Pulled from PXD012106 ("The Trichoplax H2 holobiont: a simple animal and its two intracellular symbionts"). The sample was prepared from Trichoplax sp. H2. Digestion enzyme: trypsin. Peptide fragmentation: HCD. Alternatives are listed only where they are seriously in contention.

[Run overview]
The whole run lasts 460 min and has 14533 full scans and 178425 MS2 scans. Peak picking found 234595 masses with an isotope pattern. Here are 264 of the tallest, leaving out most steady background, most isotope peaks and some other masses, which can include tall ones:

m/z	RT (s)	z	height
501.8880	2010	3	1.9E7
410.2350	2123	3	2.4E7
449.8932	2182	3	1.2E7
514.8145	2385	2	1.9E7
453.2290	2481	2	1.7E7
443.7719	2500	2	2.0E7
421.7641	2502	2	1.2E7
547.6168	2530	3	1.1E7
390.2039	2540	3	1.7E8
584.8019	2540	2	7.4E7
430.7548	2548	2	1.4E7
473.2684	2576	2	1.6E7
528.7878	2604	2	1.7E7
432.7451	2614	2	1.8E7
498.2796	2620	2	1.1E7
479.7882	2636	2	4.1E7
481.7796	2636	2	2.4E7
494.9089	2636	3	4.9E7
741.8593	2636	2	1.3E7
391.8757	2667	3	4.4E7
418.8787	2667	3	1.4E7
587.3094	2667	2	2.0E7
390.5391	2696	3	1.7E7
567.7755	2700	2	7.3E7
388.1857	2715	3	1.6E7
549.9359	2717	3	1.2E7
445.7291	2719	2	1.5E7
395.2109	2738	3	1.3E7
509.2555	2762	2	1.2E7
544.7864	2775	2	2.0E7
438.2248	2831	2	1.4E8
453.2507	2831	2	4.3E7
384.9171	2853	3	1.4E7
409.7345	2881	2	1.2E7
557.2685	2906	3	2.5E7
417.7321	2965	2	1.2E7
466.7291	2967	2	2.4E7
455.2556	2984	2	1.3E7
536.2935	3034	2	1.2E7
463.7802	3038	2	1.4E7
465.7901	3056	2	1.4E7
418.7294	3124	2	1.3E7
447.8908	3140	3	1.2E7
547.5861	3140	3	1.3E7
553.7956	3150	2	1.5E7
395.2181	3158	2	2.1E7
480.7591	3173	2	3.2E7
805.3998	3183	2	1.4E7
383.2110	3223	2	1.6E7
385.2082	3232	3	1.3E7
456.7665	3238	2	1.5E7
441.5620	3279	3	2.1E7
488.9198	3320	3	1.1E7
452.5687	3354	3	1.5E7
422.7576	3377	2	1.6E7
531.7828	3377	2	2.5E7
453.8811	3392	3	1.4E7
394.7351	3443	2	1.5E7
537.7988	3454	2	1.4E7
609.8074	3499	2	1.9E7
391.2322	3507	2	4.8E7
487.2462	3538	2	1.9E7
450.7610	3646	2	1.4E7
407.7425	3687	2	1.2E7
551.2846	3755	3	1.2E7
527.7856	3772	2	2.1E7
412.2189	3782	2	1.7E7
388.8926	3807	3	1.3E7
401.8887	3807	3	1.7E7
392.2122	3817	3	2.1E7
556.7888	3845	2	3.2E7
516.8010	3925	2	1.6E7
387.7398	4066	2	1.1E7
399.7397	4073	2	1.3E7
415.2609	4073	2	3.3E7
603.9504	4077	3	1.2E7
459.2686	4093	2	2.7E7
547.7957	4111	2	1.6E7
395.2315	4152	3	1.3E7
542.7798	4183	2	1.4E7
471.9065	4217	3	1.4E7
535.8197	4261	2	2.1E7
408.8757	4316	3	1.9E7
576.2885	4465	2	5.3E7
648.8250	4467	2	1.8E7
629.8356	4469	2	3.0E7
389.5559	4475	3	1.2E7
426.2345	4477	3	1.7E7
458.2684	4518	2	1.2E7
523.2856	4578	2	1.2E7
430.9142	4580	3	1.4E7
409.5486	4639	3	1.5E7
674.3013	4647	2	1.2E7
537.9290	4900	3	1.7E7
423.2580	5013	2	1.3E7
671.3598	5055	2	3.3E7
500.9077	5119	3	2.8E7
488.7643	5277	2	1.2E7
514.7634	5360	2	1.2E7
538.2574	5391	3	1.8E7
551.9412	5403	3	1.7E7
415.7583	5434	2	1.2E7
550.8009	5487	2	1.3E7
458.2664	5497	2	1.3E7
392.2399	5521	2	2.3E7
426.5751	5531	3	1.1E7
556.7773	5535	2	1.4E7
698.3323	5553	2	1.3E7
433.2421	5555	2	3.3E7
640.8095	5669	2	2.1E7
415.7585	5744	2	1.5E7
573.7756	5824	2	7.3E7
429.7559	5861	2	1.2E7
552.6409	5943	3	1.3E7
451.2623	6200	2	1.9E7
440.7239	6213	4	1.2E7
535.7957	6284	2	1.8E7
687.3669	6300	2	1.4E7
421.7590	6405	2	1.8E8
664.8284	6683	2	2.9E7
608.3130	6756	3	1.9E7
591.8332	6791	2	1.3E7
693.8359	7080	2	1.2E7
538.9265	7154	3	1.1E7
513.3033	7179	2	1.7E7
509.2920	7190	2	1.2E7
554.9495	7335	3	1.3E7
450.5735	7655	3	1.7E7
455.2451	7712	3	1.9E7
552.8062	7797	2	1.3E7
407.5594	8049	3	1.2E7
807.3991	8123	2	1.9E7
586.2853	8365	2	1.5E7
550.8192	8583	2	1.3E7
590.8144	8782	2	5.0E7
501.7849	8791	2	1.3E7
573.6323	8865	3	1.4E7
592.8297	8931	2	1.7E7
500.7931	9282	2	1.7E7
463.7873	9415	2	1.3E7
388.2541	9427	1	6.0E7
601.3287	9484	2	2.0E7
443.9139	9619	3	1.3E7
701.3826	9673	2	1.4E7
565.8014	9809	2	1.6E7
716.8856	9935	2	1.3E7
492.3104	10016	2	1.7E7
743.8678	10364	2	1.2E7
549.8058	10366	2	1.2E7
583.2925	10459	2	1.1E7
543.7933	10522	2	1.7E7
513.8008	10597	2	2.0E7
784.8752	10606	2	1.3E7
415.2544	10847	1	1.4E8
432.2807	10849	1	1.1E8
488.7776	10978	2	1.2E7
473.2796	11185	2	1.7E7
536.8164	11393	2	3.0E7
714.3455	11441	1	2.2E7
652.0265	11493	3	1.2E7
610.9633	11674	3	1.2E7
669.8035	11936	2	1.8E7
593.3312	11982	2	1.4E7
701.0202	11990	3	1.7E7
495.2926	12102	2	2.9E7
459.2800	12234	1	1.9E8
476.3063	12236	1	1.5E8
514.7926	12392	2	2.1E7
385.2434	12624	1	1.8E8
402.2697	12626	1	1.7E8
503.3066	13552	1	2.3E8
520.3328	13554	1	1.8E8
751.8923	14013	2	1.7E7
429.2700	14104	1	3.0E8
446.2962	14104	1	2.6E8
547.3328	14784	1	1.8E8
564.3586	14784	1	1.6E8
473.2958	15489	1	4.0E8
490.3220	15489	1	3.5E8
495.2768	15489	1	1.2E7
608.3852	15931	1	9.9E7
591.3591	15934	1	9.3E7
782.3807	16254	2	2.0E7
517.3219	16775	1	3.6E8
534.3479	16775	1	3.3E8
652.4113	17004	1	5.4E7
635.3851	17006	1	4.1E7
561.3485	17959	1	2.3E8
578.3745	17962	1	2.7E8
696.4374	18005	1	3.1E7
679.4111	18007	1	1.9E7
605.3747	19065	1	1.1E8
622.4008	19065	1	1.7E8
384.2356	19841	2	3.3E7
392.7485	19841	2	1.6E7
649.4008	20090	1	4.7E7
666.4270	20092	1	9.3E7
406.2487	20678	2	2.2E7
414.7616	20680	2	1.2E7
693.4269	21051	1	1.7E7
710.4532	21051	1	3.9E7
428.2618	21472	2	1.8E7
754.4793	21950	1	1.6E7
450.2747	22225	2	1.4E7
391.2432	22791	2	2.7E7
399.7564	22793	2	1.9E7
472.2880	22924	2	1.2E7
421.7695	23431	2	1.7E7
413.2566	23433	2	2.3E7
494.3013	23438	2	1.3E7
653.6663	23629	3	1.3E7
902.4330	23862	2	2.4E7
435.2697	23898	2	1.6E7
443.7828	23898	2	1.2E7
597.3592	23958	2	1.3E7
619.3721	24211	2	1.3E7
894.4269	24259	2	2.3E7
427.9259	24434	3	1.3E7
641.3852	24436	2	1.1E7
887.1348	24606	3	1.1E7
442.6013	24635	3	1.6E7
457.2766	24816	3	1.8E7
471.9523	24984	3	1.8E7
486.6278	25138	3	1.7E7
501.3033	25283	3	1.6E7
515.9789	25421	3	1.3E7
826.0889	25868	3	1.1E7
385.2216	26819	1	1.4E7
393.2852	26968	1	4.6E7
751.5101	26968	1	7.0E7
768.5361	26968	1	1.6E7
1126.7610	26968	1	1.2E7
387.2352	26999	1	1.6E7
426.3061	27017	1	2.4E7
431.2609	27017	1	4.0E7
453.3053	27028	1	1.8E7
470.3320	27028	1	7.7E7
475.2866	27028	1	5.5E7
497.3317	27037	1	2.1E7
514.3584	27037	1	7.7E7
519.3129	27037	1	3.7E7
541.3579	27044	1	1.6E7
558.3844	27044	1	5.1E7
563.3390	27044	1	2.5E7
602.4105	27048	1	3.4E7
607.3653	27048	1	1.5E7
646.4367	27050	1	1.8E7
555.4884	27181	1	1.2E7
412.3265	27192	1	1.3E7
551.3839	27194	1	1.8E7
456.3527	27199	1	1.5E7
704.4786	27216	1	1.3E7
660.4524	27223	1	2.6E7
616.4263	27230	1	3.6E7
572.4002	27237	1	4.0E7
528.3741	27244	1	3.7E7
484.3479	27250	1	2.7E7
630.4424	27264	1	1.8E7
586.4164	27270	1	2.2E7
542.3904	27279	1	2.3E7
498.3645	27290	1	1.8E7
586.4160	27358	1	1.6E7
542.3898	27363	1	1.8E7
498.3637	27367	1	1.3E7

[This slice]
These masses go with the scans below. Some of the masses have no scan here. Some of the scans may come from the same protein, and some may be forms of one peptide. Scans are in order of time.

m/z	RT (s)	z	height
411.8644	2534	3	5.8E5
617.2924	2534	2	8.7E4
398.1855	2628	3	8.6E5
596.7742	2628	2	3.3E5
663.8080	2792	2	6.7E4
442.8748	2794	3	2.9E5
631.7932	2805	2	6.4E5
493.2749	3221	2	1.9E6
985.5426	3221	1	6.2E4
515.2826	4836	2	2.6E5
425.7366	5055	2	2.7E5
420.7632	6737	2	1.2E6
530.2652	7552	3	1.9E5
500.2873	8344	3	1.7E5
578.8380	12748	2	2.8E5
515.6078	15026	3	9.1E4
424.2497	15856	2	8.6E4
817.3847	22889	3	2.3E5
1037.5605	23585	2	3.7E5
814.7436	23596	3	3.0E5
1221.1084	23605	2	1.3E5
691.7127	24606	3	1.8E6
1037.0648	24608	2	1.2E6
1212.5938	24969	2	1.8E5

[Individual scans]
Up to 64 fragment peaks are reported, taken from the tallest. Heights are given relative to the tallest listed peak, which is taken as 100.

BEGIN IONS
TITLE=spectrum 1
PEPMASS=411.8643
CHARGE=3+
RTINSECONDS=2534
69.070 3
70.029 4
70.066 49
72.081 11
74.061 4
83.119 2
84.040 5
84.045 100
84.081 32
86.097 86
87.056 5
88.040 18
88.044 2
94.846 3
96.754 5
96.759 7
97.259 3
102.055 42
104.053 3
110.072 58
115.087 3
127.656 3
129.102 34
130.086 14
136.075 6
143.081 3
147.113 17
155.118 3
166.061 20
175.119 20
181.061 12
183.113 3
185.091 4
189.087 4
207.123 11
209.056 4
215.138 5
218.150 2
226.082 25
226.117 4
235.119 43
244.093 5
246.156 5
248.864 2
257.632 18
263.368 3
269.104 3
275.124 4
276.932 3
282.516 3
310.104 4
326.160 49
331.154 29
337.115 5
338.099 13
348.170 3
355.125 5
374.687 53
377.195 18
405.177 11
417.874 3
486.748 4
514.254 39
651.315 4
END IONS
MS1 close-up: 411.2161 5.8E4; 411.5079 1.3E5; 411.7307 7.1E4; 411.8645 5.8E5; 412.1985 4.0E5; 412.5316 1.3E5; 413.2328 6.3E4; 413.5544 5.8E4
Candidates:
  ENELPHHMAR (prob. 99%)
Protein: UDP-N-acetylglucosamine diphosphorylase (TRIADDRAFT_20208, B3RKP9, Trichoplax adhaerens)
Peak labels:
- Imm-P, 70.066
- Imm-E-H2O, 84.045
- Imm-L/I, 86.097
- Imm-N, 87.056
- a1, 102.055
- Imm-M, 104.053
- Imm-H, 110.072
- y1, 175.119
- int PH-CO, 207.123
- b2-H2O, 226.082
- int PH, 235.119
- b2, 244.093
- y2, 246.156
- y4++, 257.632
- int HH, 275.124
- y5++, 326.160
- b3-H2O, 355.125
- y6++, 374.687
- y3, 377.195
- y8-H2O++, 486.748
- y4, 514.254
- y5, 651.315

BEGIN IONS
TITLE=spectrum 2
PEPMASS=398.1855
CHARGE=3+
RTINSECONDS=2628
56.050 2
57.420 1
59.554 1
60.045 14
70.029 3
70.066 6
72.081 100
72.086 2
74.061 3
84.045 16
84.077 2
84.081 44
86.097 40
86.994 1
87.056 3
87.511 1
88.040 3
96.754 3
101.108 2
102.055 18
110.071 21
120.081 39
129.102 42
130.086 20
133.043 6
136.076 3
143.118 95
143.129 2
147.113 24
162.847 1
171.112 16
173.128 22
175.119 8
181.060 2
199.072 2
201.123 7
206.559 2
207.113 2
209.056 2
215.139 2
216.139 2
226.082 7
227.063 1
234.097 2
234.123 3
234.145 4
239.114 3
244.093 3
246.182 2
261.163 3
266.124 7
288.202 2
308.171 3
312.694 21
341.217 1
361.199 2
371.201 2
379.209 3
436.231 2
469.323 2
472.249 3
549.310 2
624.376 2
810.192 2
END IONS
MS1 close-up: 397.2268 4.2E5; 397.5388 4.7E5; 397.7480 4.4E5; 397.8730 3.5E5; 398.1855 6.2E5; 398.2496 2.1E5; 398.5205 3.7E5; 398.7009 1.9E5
Candidates:
  AVENFC[+57.0215]THSK (prob. 90%)
Protein: peptidylprolyl isomerase (TRIADDRAFT_50446, B3S1E9, Trichoplax adhaerens)
Peak labels:
- Imm-S, 60.045
- Imm-V, 72.081
- y1++, 74.061
- Imm-E-H2O, 84.045
- Imm-K-NH3, 84.081
- Imm-N, 87.056
- Imm-K, 101.108
- Imm-E, 102.055
- Imm-H, 110.071
- Imm-F, 120.081
- y1-H2O, 129.102
- y1-NH3, 130.086
- Imm-C(cam), 133.043
- a2, 143.118
- y1, 147.113
- b2, 171.112
- int EN-H2O, 226.082
- y2, 234.145
- int TH, 239.114
- int EN, 244.093
- y3, 371.201
- y4, 472.249

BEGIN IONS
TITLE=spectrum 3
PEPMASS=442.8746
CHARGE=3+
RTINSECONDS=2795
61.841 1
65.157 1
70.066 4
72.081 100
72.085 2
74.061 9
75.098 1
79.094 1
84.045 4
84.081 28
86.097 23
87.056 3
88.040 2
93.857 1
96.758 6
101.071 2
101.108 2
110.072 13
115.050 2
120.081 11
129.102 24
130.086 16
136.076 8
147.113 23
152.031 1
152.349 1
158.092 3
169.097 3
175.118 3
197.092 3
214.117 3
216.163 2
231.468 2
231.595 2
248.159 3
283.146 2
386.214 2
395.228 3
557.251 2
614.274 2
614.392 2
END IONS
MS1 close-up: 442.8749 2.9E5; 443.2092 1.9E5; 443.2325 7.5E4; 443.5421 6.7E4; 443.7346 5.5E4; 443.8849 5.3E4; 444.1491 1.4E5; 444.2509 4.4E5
Candidates:
  VNASC[+57.0215]REDFTK (prob. 98%)
Protein: NADH dehydrogenase [ubiquinone] 1 alpha subcomplex subunit 8 (TRIADDRAFT_7491, B3RMC1, Trichoplax adhaerens)
Peak labels:
- Imm-V, 72.081
- y1++, 74.061
- Imm-E-H2O, 84.045
- Imm-K-NH3, 84.081
- Imm-N, 87.056
- Imm-D, 88.040
- Imm-K, 101.108
- Imm-F, 120.081
- y1-H2O, 129.102
- y1-NH3, 130.086
- y1, 147.113
- b2-NH3, 197.092
- b2, 214.117
- y2, 248.159
- y3, 395.228
- y9++, 557.251
- y10++, 614.274

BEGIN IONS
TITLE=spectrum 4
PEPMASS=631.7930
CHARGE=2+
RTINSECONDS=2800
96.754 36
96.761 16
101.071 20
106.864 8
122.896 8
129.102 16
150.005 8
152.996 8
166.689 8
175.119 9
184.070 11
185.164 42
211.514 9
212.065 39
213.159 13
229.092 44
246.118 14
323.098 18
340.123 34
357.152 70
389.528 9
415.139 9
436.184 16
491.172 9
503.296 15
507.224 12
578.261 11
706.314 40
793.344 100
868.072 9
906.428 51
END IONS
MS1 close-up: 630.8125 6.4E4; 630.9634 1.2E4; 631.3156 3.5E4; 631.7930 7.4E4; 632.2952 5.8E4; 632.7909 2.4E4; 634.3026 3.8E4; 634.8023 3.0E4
Candidates:
  NNQLSGAAAC[+57.0215]EK (prob. 99%)
Protein: MRH domain-containing protein (TRIADDRAFT_55496, B3RV19, Trichoplax adhaerens)
Peak labels:
- Imm-Q, 101.071
- y1-H2O, 129.102
- b2-NH3, 212.065
- b2, 229.092
- b3-NH3, 340.123
- b3, 357.152
- y3, 436.184
- y4, 507.224
- y5, 578.261
- y7, 706.314
- y8, 793.344
- y9, 906.428

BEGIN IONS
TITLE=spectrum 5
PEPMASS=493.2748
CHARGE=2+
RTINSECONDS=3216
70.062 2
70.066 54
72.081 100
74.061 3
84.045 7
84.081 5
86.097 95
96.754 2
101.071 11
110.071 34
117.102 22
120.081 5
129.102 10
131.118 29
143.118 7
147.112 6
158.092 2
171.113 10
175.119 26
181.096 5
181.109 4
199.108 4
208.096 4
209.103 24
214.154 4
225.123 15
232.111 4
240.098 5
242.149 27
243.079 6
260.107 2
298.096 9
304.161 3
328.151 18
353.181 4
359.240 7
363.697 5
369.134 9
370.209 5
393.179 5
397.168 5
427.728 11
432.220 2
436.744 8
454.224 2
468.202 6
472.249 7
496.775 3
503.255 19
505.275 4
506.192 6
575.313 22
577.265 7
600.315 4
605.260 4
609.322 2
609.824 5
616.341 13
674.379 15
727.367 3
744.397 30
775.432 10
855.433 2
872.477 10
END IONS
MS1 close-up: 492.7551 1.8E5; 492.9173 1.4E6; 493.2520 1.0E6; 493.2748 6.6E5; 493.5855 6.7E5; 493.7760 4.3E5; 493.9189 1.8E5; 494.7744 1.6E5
Candidates:
  LQQLAQER (prob. 99%)
Protein: UDP-N-acetylglucosamine diphosphorylase (TRIADDRAFT_20208, B3RKP9, Trichoplax adhaerens)
Peak labels:
- Imm-E-H2O, 84.045
- Imm-L/I, 86.097
- Imm-Q, 101.071
- y1-NH3, 158.092
- y1, 175.119
- a2, 214.154
- b2-NH3, 225.123
- b2, 242.149
- y2, 304.161
- b3-NH3, 353.181
- y6-H2O++, 363.697
- b3, 370.209
- y7-H2O++, 427.728
- y3, 432.220
- y4, 503.255
- y5, 616.341
- y6-NH3, 727.367
- y6, 744.397
- y7-NH3, 855.433
Another precursor seems to contribute: VC[+57.0215]HAHPTVSEALR/3 at m/z 492.92, with b2 260.107, y3 359.240, b4 468.202, y5 575.313, b5 605.260, y6 674.379, y7 775.432, y8 872.477

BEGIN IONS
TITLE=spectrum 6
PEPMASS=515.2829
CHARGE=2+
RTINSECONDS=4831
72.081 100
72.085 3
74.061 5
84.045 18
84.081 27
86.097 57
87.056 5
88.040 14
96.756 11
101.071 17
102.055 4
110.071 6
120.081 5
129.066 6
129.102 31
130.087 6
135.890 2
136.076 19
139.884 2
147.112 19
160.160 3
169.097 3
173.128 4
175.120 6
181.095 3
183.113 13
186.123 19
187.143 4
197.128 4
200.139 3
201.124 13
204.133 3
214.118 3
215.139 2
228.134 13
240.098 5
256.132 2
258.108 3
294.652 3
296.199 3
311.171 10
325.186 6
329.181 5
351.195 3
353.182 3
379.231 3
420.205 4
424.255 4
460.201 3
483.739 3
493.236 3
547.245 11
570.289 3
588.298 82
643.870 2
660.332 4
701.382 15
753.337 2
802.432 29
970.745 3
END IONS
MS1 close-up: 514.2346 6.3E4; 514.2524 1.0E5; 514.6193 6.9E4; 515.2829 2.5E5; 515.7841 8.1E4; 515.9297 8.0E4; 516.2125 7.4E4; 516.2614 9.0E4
Candidates:
  GAVTLPASGEK (prob. 99%)
Protein: MRH domain-containing protein (TRIADDRAFT_55496, B3RV19, Trichoplax adhaerens)
Peak labels:
- Imm-V, 72.081
- Imm-T, 74.061
- Imm-E-H2O, 84.045
- Imm-K-NH3, 84.081
- Imm-L/I, 86.097
- a2, 101.071
- Imm-E, 102.055
- b2, 129.066
- y1-H2O, 129.102
- y1-NH3, 130.087
- y1, 147.112
- int PA, 169.097
- int VT-CO, 173.128
- int VT-H2O, 183.113
- int TL-CO, 187.143
- int TL-H2O, 197.128
- a3, 200.139
- int VT, 201.124
- int TL, 215.139
- b3, 228.134
- y6++, 294.652
- b4-H2O, 311.171
- b4, 329.181
- y7++, 351.195
- y4, 420.205
- b5-H2O, 424.255
- y6-H2O, 570.289
- y6, 588.298
- y7, 701.382
- y8, 802.432

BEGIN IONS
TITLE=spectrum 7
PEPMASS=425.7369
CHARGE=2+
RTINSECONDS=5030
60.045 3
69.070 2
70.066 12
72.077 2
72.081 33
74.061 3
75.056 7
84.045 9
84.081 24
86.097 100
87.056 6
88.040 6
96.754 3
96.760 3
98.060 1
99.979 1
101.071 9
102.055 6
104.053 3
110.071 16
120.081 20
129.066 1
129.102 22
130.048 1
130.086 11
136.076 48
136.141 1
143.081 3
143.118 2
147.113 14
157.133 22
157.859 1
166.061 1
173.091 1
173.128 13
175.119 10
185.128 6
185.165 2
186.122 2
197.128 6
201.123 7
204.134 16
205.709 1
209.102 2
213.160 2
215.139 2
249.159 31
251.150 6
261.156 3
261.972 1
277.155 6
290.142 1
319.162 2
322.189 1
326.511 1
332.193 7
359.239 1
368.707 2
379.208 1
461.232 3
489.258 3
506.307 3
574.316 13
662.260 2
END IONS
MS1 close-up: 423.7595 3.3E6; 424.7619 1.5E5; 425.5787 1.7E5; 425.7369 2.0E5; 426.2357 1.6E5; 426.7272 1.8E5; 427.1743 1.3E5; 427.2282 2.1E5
Candidates:
  YILEAGGK (prob. 99%)
Protein: UDP-N-acetylglucosamine diphosphorylase (TRIADDRAFT_20208, B3RKP9, Trichoplax adhaerens)
Peak labels:
- Imm-E-H2O, 84.045
- Imm-K-NH3, 84.081
- Imm-L/I, 86.097
- int AG-CO, 101.071
- Imm-E, 102.055
- int AG, 129.066
- y1-H2O, 129.102
- y1-NH3, 130.086
- Imm-Y, 136.076
- y1, 147.113
- y2-H2O, 186.122
- y2, 204.134
- a2, 249.159
- y3, 261.156
- b2, 277.155
- y4, 332.193
- y5, 461.232
- y6, 574.316

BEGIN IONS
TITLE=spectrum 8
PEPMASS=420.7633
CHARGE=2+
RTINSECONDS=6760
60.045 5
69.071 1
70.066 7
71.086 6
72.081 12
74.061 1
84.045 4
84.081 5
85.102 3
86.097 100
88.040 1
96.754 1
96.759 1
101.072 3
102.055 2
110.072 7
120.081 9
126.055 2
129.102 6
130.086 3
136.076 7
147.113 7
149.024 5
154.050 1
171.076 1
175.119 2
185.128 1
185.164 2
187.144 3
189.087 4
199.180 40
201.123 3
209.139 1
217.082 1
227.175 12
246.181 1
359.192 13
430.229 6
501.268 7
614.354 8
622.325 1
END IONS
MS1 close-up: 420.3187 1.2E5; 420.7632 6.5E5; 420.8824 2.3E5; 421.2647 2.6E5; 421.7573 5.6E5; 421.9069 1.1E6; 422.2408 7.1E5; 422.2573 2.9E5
Candidates:
  IILAAPDK (prob. 99%)
Protein: UDP-N-acetylglucosamine diphosphorylase (TRIADDRAFT_20208, B3RKP9, Trichoplax adhaerens)
Peak labels:
- Imm-P, 70.066
- Imm-K-NH3, 84.081
- Imm-L/I, 86.097
- Imm-D, 88.040
- y1-H2O, 129.102
- y1-NH3, 130.086
- y1, 147.113
- int LA, 185.128
- a2, 199.180
- b2, 227.175
- y3, 359.192
- y4, 430.229
- y5, 501.268
- y6, 614.354

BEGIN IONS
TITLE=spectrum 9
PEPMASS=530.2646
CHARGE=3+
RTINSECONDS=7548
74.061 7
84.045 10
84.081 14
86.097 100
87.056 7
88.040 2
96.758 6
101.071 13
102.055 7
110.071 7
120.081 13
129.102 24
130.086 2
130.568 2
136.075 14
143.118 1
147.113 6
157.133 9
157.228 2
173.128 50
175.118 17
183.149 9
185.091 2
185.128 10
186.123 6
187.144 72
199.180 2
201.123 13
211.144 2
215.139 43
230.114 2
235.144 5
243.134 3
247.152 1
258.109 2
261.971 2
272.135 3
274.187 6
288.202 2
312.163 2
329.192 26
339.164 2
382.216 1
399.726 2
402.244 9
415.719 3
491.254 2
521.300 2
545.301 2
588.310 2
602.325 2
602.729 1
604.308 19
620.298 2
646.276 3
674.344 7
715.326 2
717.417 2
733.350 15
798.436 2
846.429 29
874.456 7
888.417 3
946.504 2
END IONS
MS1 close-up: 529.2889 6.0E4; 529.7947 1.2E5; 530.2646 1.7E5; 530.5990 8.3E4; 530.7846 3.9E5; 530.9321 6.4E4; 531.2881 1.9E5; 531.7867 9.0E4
Candidates:
  SLTDGKVELSDDPGR (prob. 90%)
Protein: Pyroglutamyl-peptidase I (TRIADDRAFT_63763, B3RSD2, Trichoplax adhaerens)
Peak labels:
- Imm-T, 74.061
- Imm-E-H2O, 84.045
- Imm-K-NH3, 84.081
- Imm-L/I, 86.097
- Imm-D, 88.040
- Imm-E, 102.055
- a2, 173.128
- y1, 175.118
- b2, 201.123
- y3-NH3, 312.163
- y3, 329.192
- b8++, 415.719
- b6, 602.325
- y6, 646.276
- y8, 888.417

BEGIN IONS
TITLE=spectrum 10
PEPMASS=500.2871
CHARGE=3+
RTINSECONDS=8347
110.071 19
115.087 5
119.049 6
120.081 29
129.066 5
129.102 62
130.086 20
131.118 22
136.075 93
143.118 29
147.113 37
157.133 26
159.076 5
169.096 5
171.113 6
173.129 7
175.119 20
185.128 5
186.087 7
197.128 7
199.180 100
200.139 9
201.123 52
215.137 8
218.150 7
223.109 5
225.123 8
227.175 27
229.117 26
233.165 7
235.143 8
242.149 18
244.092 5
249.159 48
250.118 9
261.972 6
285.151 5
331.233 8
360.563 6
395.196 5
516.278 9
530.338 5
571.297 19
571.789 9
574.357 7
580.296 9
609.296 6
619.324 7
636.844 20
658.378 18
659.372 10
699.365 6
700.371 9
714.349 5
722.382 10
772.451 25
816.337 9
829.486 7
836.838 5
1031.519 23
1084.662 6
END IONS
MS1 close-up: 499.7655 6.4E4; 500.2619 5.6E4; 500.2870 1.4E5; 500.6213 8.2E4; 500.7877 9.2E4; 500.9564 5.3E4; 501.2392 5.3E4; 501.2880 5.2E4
Candidates:
  LIIQGEGVDKDLAK (prob. 99%)
Protein: Mitochondrial uncoupling protein 4 (TRIADDRAFT_60176, B3S7I3, Trichoplax adhaerens)
Peak labels:
- y1-H2O, 129.102
- y1-NH3, 130.086
- y1, 147.113
- a2, 199.180
- y2-H2O, 200.139
- y2-NH3, 201.123
- y2, 218.150
- b2, 227.175
- int GEG, 244.092
- y3, 331.233
- y10++, 516.278
- y11-H2O++, 571.297
- y11-NH3++, 571.789
- y5, 574.357
- y11++, 580.296
- y12++, 636.844
- y10, 1031.519

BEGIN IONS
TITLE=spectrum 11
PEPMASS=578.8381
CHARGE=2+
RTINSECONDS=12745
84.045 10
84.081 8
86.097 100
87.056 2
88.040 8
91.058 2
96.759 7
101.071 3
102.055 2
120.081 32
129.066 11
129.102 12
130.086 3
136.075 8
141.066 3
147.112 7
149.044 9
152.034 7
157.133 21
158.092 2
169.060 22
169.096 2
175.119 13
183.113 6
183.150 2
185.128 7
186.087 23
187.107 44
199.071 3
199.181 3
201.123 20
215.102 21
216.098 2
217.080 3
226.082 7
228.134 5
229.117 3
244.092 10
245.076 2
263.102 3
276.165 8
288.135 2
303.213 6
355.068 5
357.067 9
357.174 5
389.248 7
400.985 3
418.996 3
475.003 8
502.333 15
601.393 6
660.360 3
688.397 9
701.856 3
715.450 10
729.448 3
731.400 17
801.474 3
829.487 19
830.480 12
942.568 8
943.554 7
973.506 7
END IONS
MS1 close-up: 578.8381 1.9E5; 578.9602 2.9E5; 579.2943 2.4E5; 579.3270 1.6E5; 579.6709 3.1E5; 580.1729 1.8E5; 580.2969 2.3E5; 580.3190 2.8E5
Candidates:
  DVINNVLITR (prob. 99%)
Protein: peptidylprolyl isomerase (TRIADDRAFT_50446, B3S1E9, Trichoplax adhaerens)
Peak labels:
- Imm-L/I, 86.097
- Imm-N, 87.056
- a1, 88.040
- y1-NH3, 158.092
- y1, 175.119
- a2, 187.107
- b2, 215.102
- int IN, 228.134
- y2, 276.165
- y3, 389.248
- y4, 502.333
- y5, 601.393
- y6, 715.450
- y7, 829.487
- y8, 942.568

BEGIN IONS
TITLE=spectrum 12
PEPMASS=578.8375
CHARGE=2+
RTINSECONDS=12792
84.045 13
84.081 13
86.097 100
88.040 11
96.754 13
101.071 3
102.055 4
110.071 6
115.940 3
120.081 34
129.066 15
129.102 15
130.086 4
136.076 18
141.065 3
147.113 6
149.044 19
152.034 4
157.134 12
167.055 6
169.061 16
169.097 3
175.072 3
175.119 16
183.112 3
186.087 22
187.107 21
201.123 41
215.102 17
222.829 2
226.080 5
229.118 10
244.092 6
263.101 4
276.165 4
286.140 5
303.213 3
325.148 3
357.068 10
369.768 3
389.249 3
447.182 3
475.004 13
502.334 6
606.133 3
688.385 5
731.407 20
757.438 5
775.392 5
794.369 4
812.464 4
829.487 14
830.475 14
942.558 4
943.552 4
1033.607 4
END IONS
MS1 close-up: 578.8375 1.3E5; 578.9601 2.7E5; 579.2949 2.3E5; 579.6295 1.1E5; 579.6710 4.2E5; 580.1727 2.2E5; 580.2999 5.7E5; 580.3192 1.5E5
Same precursor as scan 11. The peaks in common include that scan's b2, y1, y2, y3, y4 and y7.
Candidates:
  DVINNVLITR (prob. 99%)
Protein: peptidylprolyl isomerase (TRIADDRAFT_50446, B3S1E9, Trichoplax adhaerens)
Peak labels:
- Imm-L/I, 86.097
- a1, 88.040
- y1, 175.119
- a2, 187.107
- b2, 215.102
- y2, 276.165
- y3, 389.249
- y4, 502.334
- y7-NH3, 812.464
- y7, 829.487

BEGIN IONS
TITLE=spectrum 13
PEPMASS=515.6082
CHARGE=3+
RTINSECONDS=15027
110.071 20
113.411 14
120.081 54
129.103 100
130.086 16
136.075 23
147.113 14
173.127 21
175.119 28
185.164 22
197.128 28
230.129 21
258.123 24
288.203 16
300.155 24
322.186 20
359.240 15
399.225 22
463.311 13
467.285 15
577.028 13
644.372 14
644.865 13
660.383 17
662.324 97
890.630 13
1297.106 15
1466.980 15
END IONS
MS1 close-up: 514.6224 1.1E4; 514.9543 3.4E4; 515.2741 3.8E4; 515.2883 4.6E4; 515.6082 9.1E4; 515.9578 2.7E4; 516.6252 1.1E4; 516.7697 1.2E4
Candidates: no reliable match

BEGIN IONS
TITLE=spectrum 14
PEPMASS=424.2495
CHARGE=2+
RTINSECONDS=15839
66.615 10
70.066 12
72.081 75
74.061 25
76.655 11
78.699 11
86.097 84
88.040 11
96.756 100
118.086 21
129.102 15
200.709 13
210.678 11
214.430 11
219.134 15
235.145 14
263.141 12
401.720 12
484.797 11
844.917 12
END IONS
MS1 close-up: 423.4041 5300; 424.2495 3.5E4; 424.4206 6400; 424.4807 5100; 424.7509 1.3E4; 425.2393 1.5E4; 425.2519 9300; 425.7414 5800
Candidates:
  YVVPGITV (prob. 90%)
Protein: Uncharacterized protein (TRIADDRAFT_59901, B3S6R7, Trichoplax adhaerens)
Peak labels:
- Imm-P, 70.066
- Imm-V, 72.081
- Imm-T, 74.061
- Imm-L/I, 86.097
- y1, 118.086
- y2, 219.134
- a2, 235.145
- b2, 263.141

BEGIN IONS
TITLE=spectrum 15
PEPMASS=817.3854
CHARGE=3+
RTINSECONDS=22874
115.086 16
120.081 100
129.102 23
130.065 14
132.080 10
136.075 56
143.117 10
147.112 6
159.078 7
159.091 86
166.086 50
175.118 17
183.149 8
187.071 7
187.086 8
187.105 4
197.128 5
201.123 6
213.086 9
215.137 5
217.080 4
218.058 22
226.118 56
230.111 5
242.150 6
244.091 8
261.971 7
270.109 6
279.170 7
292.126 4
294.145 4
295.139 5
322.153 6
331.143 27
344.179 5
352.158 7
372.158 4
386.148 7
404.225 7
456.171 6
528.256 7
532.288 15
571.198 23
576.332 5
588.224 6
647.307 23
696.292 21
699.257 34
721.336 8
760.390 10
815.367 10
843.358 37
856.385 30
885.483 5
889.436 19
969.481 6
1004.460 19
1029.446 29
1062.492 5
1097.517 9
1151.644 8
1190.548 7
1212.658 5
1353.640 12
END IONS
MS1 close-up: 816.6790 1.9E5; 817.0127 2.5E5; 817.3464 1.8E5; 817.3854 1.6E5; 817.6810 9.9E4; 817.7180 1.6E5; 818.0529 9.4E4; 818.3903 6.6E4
Candidates:
  AYHQENLLQYWDELDQTQR (prob. 99%)
Protein: UDP-N-acetylglucosamine diphosphorylase (TRIADDRAFT_20208, B3RKP9, Trichoplax adhaerens)
Peak labels:
- Imm-Y, 136.075
- Imm-W, 159.091
- y1, 175.118
- b6++, 372.158
- y3, 404.225
- y4, 532.288
- y5, 647.307
- y6, 760.390
- b7, 856.385
- y7, 889.436
- b8, 969.481
- y8, 1004.460
- b9, 1097.517
- y9, 1190.548

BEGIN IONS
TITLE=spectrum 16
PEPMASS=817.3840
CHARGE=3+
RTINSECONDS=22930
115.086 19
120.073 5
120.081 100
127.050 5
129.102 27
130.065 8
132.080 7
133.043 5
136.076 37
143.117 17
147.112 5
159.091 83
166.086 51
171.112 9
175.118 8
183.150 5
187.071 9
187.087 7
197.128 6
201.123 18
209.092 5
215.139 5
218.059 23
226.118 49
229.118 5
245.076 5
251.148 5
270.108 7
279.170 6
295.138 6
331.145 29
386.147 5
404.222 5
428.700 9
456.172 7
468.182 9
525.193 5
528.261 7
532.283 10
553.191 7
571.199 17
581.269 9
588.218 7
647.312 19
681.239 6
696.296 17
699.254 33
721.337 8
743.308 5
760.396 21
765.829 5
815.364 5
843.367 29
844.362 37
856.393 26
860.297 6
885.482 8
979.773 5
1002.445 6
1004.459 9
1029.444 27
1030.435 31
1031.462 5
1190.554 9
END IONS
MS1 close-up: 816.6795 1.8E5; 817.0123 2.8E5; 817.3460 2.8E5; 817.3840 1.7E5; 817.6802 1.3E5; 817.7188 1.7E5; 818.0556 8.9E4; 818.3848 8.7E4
Same precursor as scan 15. Recurring here: that scan's b7, y1, y3, y4, y5, y6, y8 and y9.
Candidates:
  AYHQENLLQYWDELDQTQR (prob. 99%)
Protein: UDP-N-acetylglucosamine diphosphorylase (TRIADDRAFT_20208, B3RKP9, Trichoplax adhaerens)
Peak labels:
- Imm-Y, 136.076
- Imm-W, 159.091
- y1, 175.118
- y3, 404.222
- b7++, 428.700
- y4, 532.283
- y5, 647.312
- b6, 743.308
- y6, 760.396
- b7, 856.393
- y8, 1004.459
- y16-NH3++, 1031.462
- y9, 1190.554

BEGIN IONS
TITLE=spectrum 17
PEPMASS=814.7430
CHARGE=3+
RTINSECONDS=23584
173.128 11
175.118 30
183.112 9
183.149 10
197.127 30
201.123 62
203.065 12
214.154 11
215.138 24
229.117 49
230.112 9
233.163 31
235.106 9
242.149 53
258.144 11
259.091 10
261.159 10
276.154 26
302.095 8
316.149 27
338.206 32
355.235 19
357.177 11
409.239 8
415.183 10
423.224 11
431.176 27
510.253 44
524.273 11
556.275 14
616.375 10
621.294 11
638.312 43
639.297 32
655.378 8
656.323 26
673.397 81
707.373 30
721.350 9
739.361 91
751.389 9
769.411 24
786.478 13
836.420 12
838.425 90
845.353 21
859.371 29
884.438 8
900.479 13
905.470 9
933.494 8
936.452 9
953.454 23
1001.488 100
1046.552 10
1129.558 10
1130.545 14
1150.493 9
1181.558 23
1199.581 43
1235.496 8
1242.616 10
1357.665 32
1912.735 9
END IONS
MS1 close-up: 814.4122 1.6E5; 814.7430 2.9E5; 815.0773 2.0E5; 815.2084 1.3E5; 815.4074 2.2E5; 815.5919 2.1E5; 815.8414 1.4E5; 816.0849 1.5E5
Candidates:
  QLLADDIDSLDLQYVTQSFEK at M+1 (prob. 99%)
Protein: UDP-N-acetylglucosamine diphosphorylase (TRIADDRAFT_20208, B3RKP9, Trichoplax adhaerens)
Peak labels:
- int SL-CO, 173.128
- int SL-H2O, 183.112
- int SL, 201.123
- int DS, 203.065
- a2, 214.154
- int DI, 229.117
- int TQ, 230.112
- int SF, 235.106
- b2, 242.149
- y2-H2O, 258.144
- y2, 276.154
- int ADD, 302.095
- int IDS, 316.149
- b3-NH3, 338.206
- b3, 355.235
- int DLQ, 357.177
- b4-NH3, 409.239
- int LADD, 415.183
- y3, 423.224
- int DIDS, 431.176
- y4, 510.253
- b5-NH3, 524.273
- y9-H2O++, 556.275
- y5-NH3, 621.294
- y5, 638.312
- b6-NH3, 639.297
- b6, 656.323
- y6-H2O, 721.350
- y6, 739.361
- b7-H2O, 751.389
- b7, 769.411
- y7, 838.425
- b8, 884.438
- b9-H2O, 953.454
- y8, 1001.488
- y9, 1129.558
- b11-H2O, 1181.558
- b11, 1199.581
- y10, 1242.616
- y11, 1357.665

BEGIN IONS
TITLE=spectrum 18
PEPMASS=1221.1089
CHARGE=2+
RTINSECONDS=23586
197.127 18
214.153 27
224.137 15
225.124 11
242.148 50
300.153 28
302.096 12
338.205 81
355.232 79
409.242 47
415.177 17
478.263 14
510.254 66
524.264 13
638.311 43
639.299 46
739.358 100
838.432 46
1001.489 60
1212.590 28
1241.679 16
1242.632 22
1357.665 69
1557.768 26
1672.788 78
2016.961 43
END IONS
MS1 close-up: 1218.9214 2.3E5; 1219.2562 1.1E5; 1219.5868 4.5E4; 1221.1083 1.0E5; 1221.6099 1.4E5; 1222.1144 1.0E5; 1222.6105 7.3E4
Candidates:
  QLLADDIDSLDLQYVTQSFEK (prob. 99%)
Protein: UDP-N-acetylglucosamine diphosphorylase (TRIADDRAFT_20208, B3RKP9, Trichoplax adhaerens)
Peak labels:
- a2, 214.153
- b2-H2O, 224.137
- b2-NH3, 225.124
- b2, 242.148
- int LAD, 300.153
- int ADD, 302.096
- b3-NH3, 338.205
- b3, 355.232
- b4-NH3, 409.242
- y4, 510.254
- b5-NH3, 524.264
- y5, 638.311
- b6-NH3, 639.299
- y6, 739.358
- y7, 838.432
- y8, 1001.489
- prec-NH3++, 1212.590
- y10, 1242.632
- y11, 1357.665
- y13, 1557.768
- y14, 1672.788

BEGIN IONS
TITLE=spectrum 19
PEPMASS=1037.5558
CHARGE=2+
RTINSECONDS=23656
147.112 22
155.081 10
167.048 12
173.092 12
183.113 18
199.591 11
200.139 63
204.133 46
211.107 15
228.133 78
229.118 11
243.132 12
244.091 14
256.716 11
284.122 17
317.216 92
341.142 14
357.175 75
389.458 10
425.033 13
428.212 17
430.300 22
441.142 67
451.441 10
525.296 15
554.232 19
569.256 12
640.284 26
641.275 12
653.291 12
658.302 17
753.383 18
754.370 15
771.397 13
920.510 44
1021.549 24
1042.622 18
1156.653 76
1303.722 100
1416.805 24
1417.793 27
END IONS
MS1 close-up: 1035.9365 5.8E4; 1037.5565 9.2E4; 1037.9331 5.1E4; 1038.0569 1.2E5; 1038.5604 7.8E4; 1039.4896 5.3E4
Candidates:
  NLEATELFN[+0.9840]GIEQALILGK (prob. 55%)
  NLEATELFNGIEQ[+0.9840]ALILGK (prob. 40%)
Protein: Uncharacterized protein (TRIADDRAFT_59901, B3S6R7, Trichoplax adhaerens)
Peak labels, taking the likeliest candidate:
- y1, 147.112
- int AT-H2O, 155.081
- int AT, 173.092
- a2, 200.139
- y2, 204.133
- b2-NH3, 211.107
- b2, 228.133
- int LE, 243.132
- y3, 317.216
- b3, 357.175
- b4, 428.212
- y4, 430.300
- b6-H2O, 640.284
- b6-NH3, 641.275
- b6, 658.302
- y11, 1156.653
- y12, 1303.722
- y13, 1416.805

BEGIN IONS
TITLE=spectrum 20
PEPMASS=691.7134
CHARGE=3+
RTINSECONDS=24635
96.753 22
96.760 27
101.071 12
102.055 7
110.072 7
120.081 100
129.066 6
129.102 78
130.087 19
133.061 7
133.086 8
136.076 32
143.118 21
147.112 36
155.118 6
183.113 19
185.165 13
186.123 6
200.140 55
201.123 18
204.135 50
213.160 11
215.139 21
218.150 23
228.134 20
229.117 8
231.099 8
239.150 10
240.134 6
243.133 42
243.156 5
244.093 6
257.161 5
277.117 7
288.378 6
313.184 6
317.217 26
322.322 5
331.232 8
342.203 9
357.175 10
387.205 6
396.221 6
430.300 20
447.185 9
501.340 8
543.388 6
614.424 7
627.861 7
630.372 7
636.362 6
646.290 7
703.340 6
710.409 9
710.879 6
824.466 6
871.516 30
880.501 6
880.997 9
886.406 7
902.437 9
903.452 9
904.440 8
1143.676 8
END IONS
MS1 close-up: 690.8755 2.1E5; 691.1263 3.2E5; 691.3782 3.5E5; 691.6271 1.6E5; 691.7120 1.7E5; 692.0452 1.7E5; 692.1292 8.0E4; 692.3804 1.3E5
Candidates:
  NLEATELFNGIEQALILGK (prob. 99%)
Protein: Uncharacterized protein (TRIADDRAFT_59901, B3S6R7, Trichoplax adhaerens)
Peak labels:
- Imm-Q, 101.071
- Imm-E, 102.055
- Imm-F, 120.081
- y1-H2O, 129.102
- y1-NH3, 130.087
- y1, 147.112
- y2-H2O, 186.123
- a2, 200.140
- y2, 204.135
- b2, 228.134
- int QAL, 313.184
- y3, 317.217
- b3, 357.175
- y4, 430.300
- y5, 543.388
- y6, 614.424
- y8, 871.516

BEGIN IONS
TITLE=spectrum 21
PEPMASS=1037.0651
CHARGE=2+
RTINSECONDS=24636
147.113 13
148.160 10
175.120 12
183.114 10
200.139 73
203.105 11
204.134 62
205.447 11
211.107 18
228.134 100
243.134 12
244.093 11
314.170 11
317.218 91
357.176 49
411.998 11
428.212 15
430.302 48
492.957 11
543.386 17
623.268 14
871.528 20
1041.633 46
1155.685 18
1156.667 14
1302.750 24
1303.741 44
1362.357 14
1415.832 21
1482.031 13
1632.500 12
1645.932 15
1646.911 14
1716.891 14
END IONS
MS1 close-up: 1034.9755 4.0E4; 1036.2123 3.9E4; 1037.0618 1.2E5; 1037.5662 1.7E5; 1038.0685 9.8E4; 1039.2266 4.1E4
The same neutral mass as scan 20, in a different charge state and at about the same time. The peaks in common include scan 20's b2, b3, y1, y2, y3, y4, y5 and y8.
Candidates:
  NLEATELFNGIEQALILGK (prob. 99%)
Protein: Uncharacterized protein (TRIADDRAFT_59901, B3S6R7, Trichoplax adhaerens)
Peak labels:
- y1, 147.113
- a2, 200.139
- y2, 204.134
- b2-NH3, 211.107
- b2, 228.134
- int LE, 243.134
- int LEA, 314.170
- y3, 317.218
- b3, 357.176
- b4, 428.212
- y4, 430.302
- y5, 543.386
- y8, 871.528
- y10, 1041.633
- y11, 1155.685
- y12, 1302.750
- y13, 1415.832
- y15, 1645.932

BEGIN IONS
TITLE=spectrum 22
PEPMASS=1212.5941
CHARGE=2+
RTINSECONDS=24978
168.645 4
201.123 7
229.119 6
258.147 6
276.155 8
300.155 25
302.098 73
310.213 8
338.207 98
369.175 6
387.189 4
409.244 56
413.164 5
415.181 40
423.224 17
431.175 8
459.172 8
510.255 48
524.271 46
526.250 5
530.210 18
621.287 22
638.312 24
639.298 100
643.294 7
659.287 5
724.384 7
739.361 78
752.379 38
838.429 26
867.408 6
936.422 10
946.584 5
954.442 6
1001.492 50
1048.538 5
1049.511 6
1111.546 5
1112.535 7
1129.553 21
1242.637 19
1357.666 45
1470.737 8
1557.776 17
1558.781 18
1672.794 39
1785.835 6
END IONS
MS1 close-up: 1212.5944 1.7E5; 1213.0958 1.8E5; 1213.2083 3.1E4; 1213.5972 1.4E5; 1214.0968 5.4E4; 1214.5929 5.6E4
Against scan 18, the neutral mass is about 17.03 Da lighter. Recurring here: scan 18's y5, y6, y7, y8, y10, y11, y13 and y14. Moved by the same mass: scan 18's b3 to 338.207.
Candidates:
  [-17.0265]-QLLADDIDSLDLQYVTQSFEK (prob. 99%)
Protein: UDP-N-acetylglucosamine diphosphorylase (TRIADDRAFT_20208, B3RKP9, Trichoplax adhaerens)
Peak labels:
- int SL, 201.123
- int DI, 229.119
- y2-H2O, 258.147
- y2, 276.155
- int LAD, 300.155
- int ADD, 302.098
- a3, 310.213
- b3, 338.207
- b4, 409.244
- int LADD, 415.181
- y3, 423.224
- int DIDS, 431.175
- int DDID, 459.172
- y4, 510.255
- b5, 524.271
- b6-H2O, 621.287
- y5, 638.312
- b6, 639.298
- a7, 724.384
- y6, 739.361
- b7, 752.379
- y7, 838.429
- b8, 867.408
- b9-H2O, 936.422
- b9, 954.442
- y8, 1001.492
- b10-H2O, 1049.511
- y9-H2O, 1111.546
- y9, 1129.553
- y10, 1242.637
- y11, 1357.666
- y12, 1470.737
- y13, 1557.776
- y13 isotope, 1558.781
- y14, 1672.794

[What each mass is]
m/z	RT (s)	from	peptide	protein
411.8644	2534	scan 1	ENELPHHMAR	UDP-N-acetylglucosamine diphosphorylase (B3RKP9)
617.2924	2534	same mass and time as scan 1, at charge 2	ENELPHHMAR	UDP-N-acetylglucosamine diphosphorylase (B3RKP9)
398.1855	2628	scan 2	AVENFC[+57.0215]THSK	peptidylprolyl isomerase (B3S1E9)
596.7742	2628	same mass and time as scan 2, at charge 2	AVENFC[+57.0215]THSK	peptidylprolyl isomerase (B3S1E9)
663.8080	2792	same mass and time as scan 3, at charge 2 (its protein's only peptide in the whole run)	VNASC[+57.0215]REDFTK	NADH dehydrogenase [ubiquinone] 1 alpha subcomplex subunit 8 (B3RMC1) (rests on one peptide)
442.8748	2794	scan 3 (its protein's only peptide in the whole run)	VNASC[+57.0215]REDFTK	NADH dehydrogenase [ubiquinone] 1 alpha subcomplex subunit 8 (B3RMC1) (rests on one peptide)
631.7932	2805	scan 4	NNQLSGAAAC[+57.0215]EK	MRH domain-containing protein (B3RV19)
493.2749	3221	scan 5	LQQLAQER	UDP-N-acetylglucosamine diphosphorylase (B3RKP9)
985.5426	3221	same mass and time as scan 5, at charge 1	LQQLAQER	UDP-N-acetylglucosamine diphosphorylase (B3RKP9)
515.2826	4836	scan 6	GAVTLPASGEK	MRH domain-containing protein (B3RV19)
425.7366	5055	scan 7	YILEAGGK	UDP-N-acetylglucosamine diphosphorylase (B3RKP9)
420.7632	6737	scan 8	IILAAPDK	UDP-N-acetylglucosamine diphosphorylase (B3RKP9)
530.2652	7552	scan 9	SLTDGKVELSDDPGR	Pyroglutamyl-peptidase I (B3RSD2)
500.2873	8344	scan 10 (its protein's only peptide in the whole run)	LIIQGEGVDKDLAK	Mitochondrial uncoupling protein 4 (B3S7I3) (rests on one peptide)
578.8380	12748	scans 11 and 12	DVINNVLITR	peptidylprolyl isomerase (B3S1E9)
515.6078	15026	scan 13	no label	-
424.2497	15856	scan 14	YVVPGITV	Uncharacterized protein (B3S6R7)
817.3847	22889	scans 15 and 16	AYHQENLLQYWDELDQTQR	UDP-N-acetylglucosamine diphosphorylase (B3RKP9)
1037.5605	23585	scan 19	NLEATELFN[+0.9840]GIEQALILGK (site uncertain)	Uncharacterized protein (B3S6R7)
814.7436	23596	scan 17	QLLADDIDSLDLQYVTQSFEK at M+1	UDP-N-acetylglucosamine diphosphorylase (B3RKP9)
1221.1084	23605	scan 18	QLLADDIDSLDLQYVTQSFEK	UDP-N-acetylglucosamine diphosphorylase (B3RKP9)
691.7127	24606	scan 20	NLEATELFNGIEQALILGK	Uncharacterized protein (B3S6R7)
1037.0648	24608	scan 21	NLEATELFNGIEQALILGK	Uncharacterized protein (B3S6R7)
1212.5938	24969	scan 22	[-17.0265]-QLLADDIDSLDLQYVTQSFEK	UDP-N-acetylglucosamine diphosphorylase (B3RKP9)

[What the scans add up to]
- Scans 1, 5, 7, 8, 15, 16, 17, 18 and 22: 6 peptides of UDP-N-acetylglucosamine diphosphorylase (TRIADDRAFT_20208, B3RKP9, Trichoplax adhaerens). These scans cover residues 15-54, 147-154, 209-216, 347-356 and 432-439 of its 461 residues.
- Scans 2, 11 and 12: 2 peptides of peptidylprolyl isomerase (TRIADDRAFT_50446, B3S1E9, Trichoplax adhaerens). These scans cover residues 60-69 and 481-490 of its 612 residues.
- Scans 4 and 6: 2 peptides of MRH domain-containing protein (TRIADDRAFT_55496, B3RV19, Trichoplax adhaerens). These scans cover residues 250-260 and 508-519 of its 862 residues.
- Scans 14, 19, 20 and 21: 2 peptides of Uncharacterized protein (TRIADDRAFT_59901, B3S6R7, Trichoplax adhaerens). These scans cover residues 263-281 and 386-393 of its 393 residues.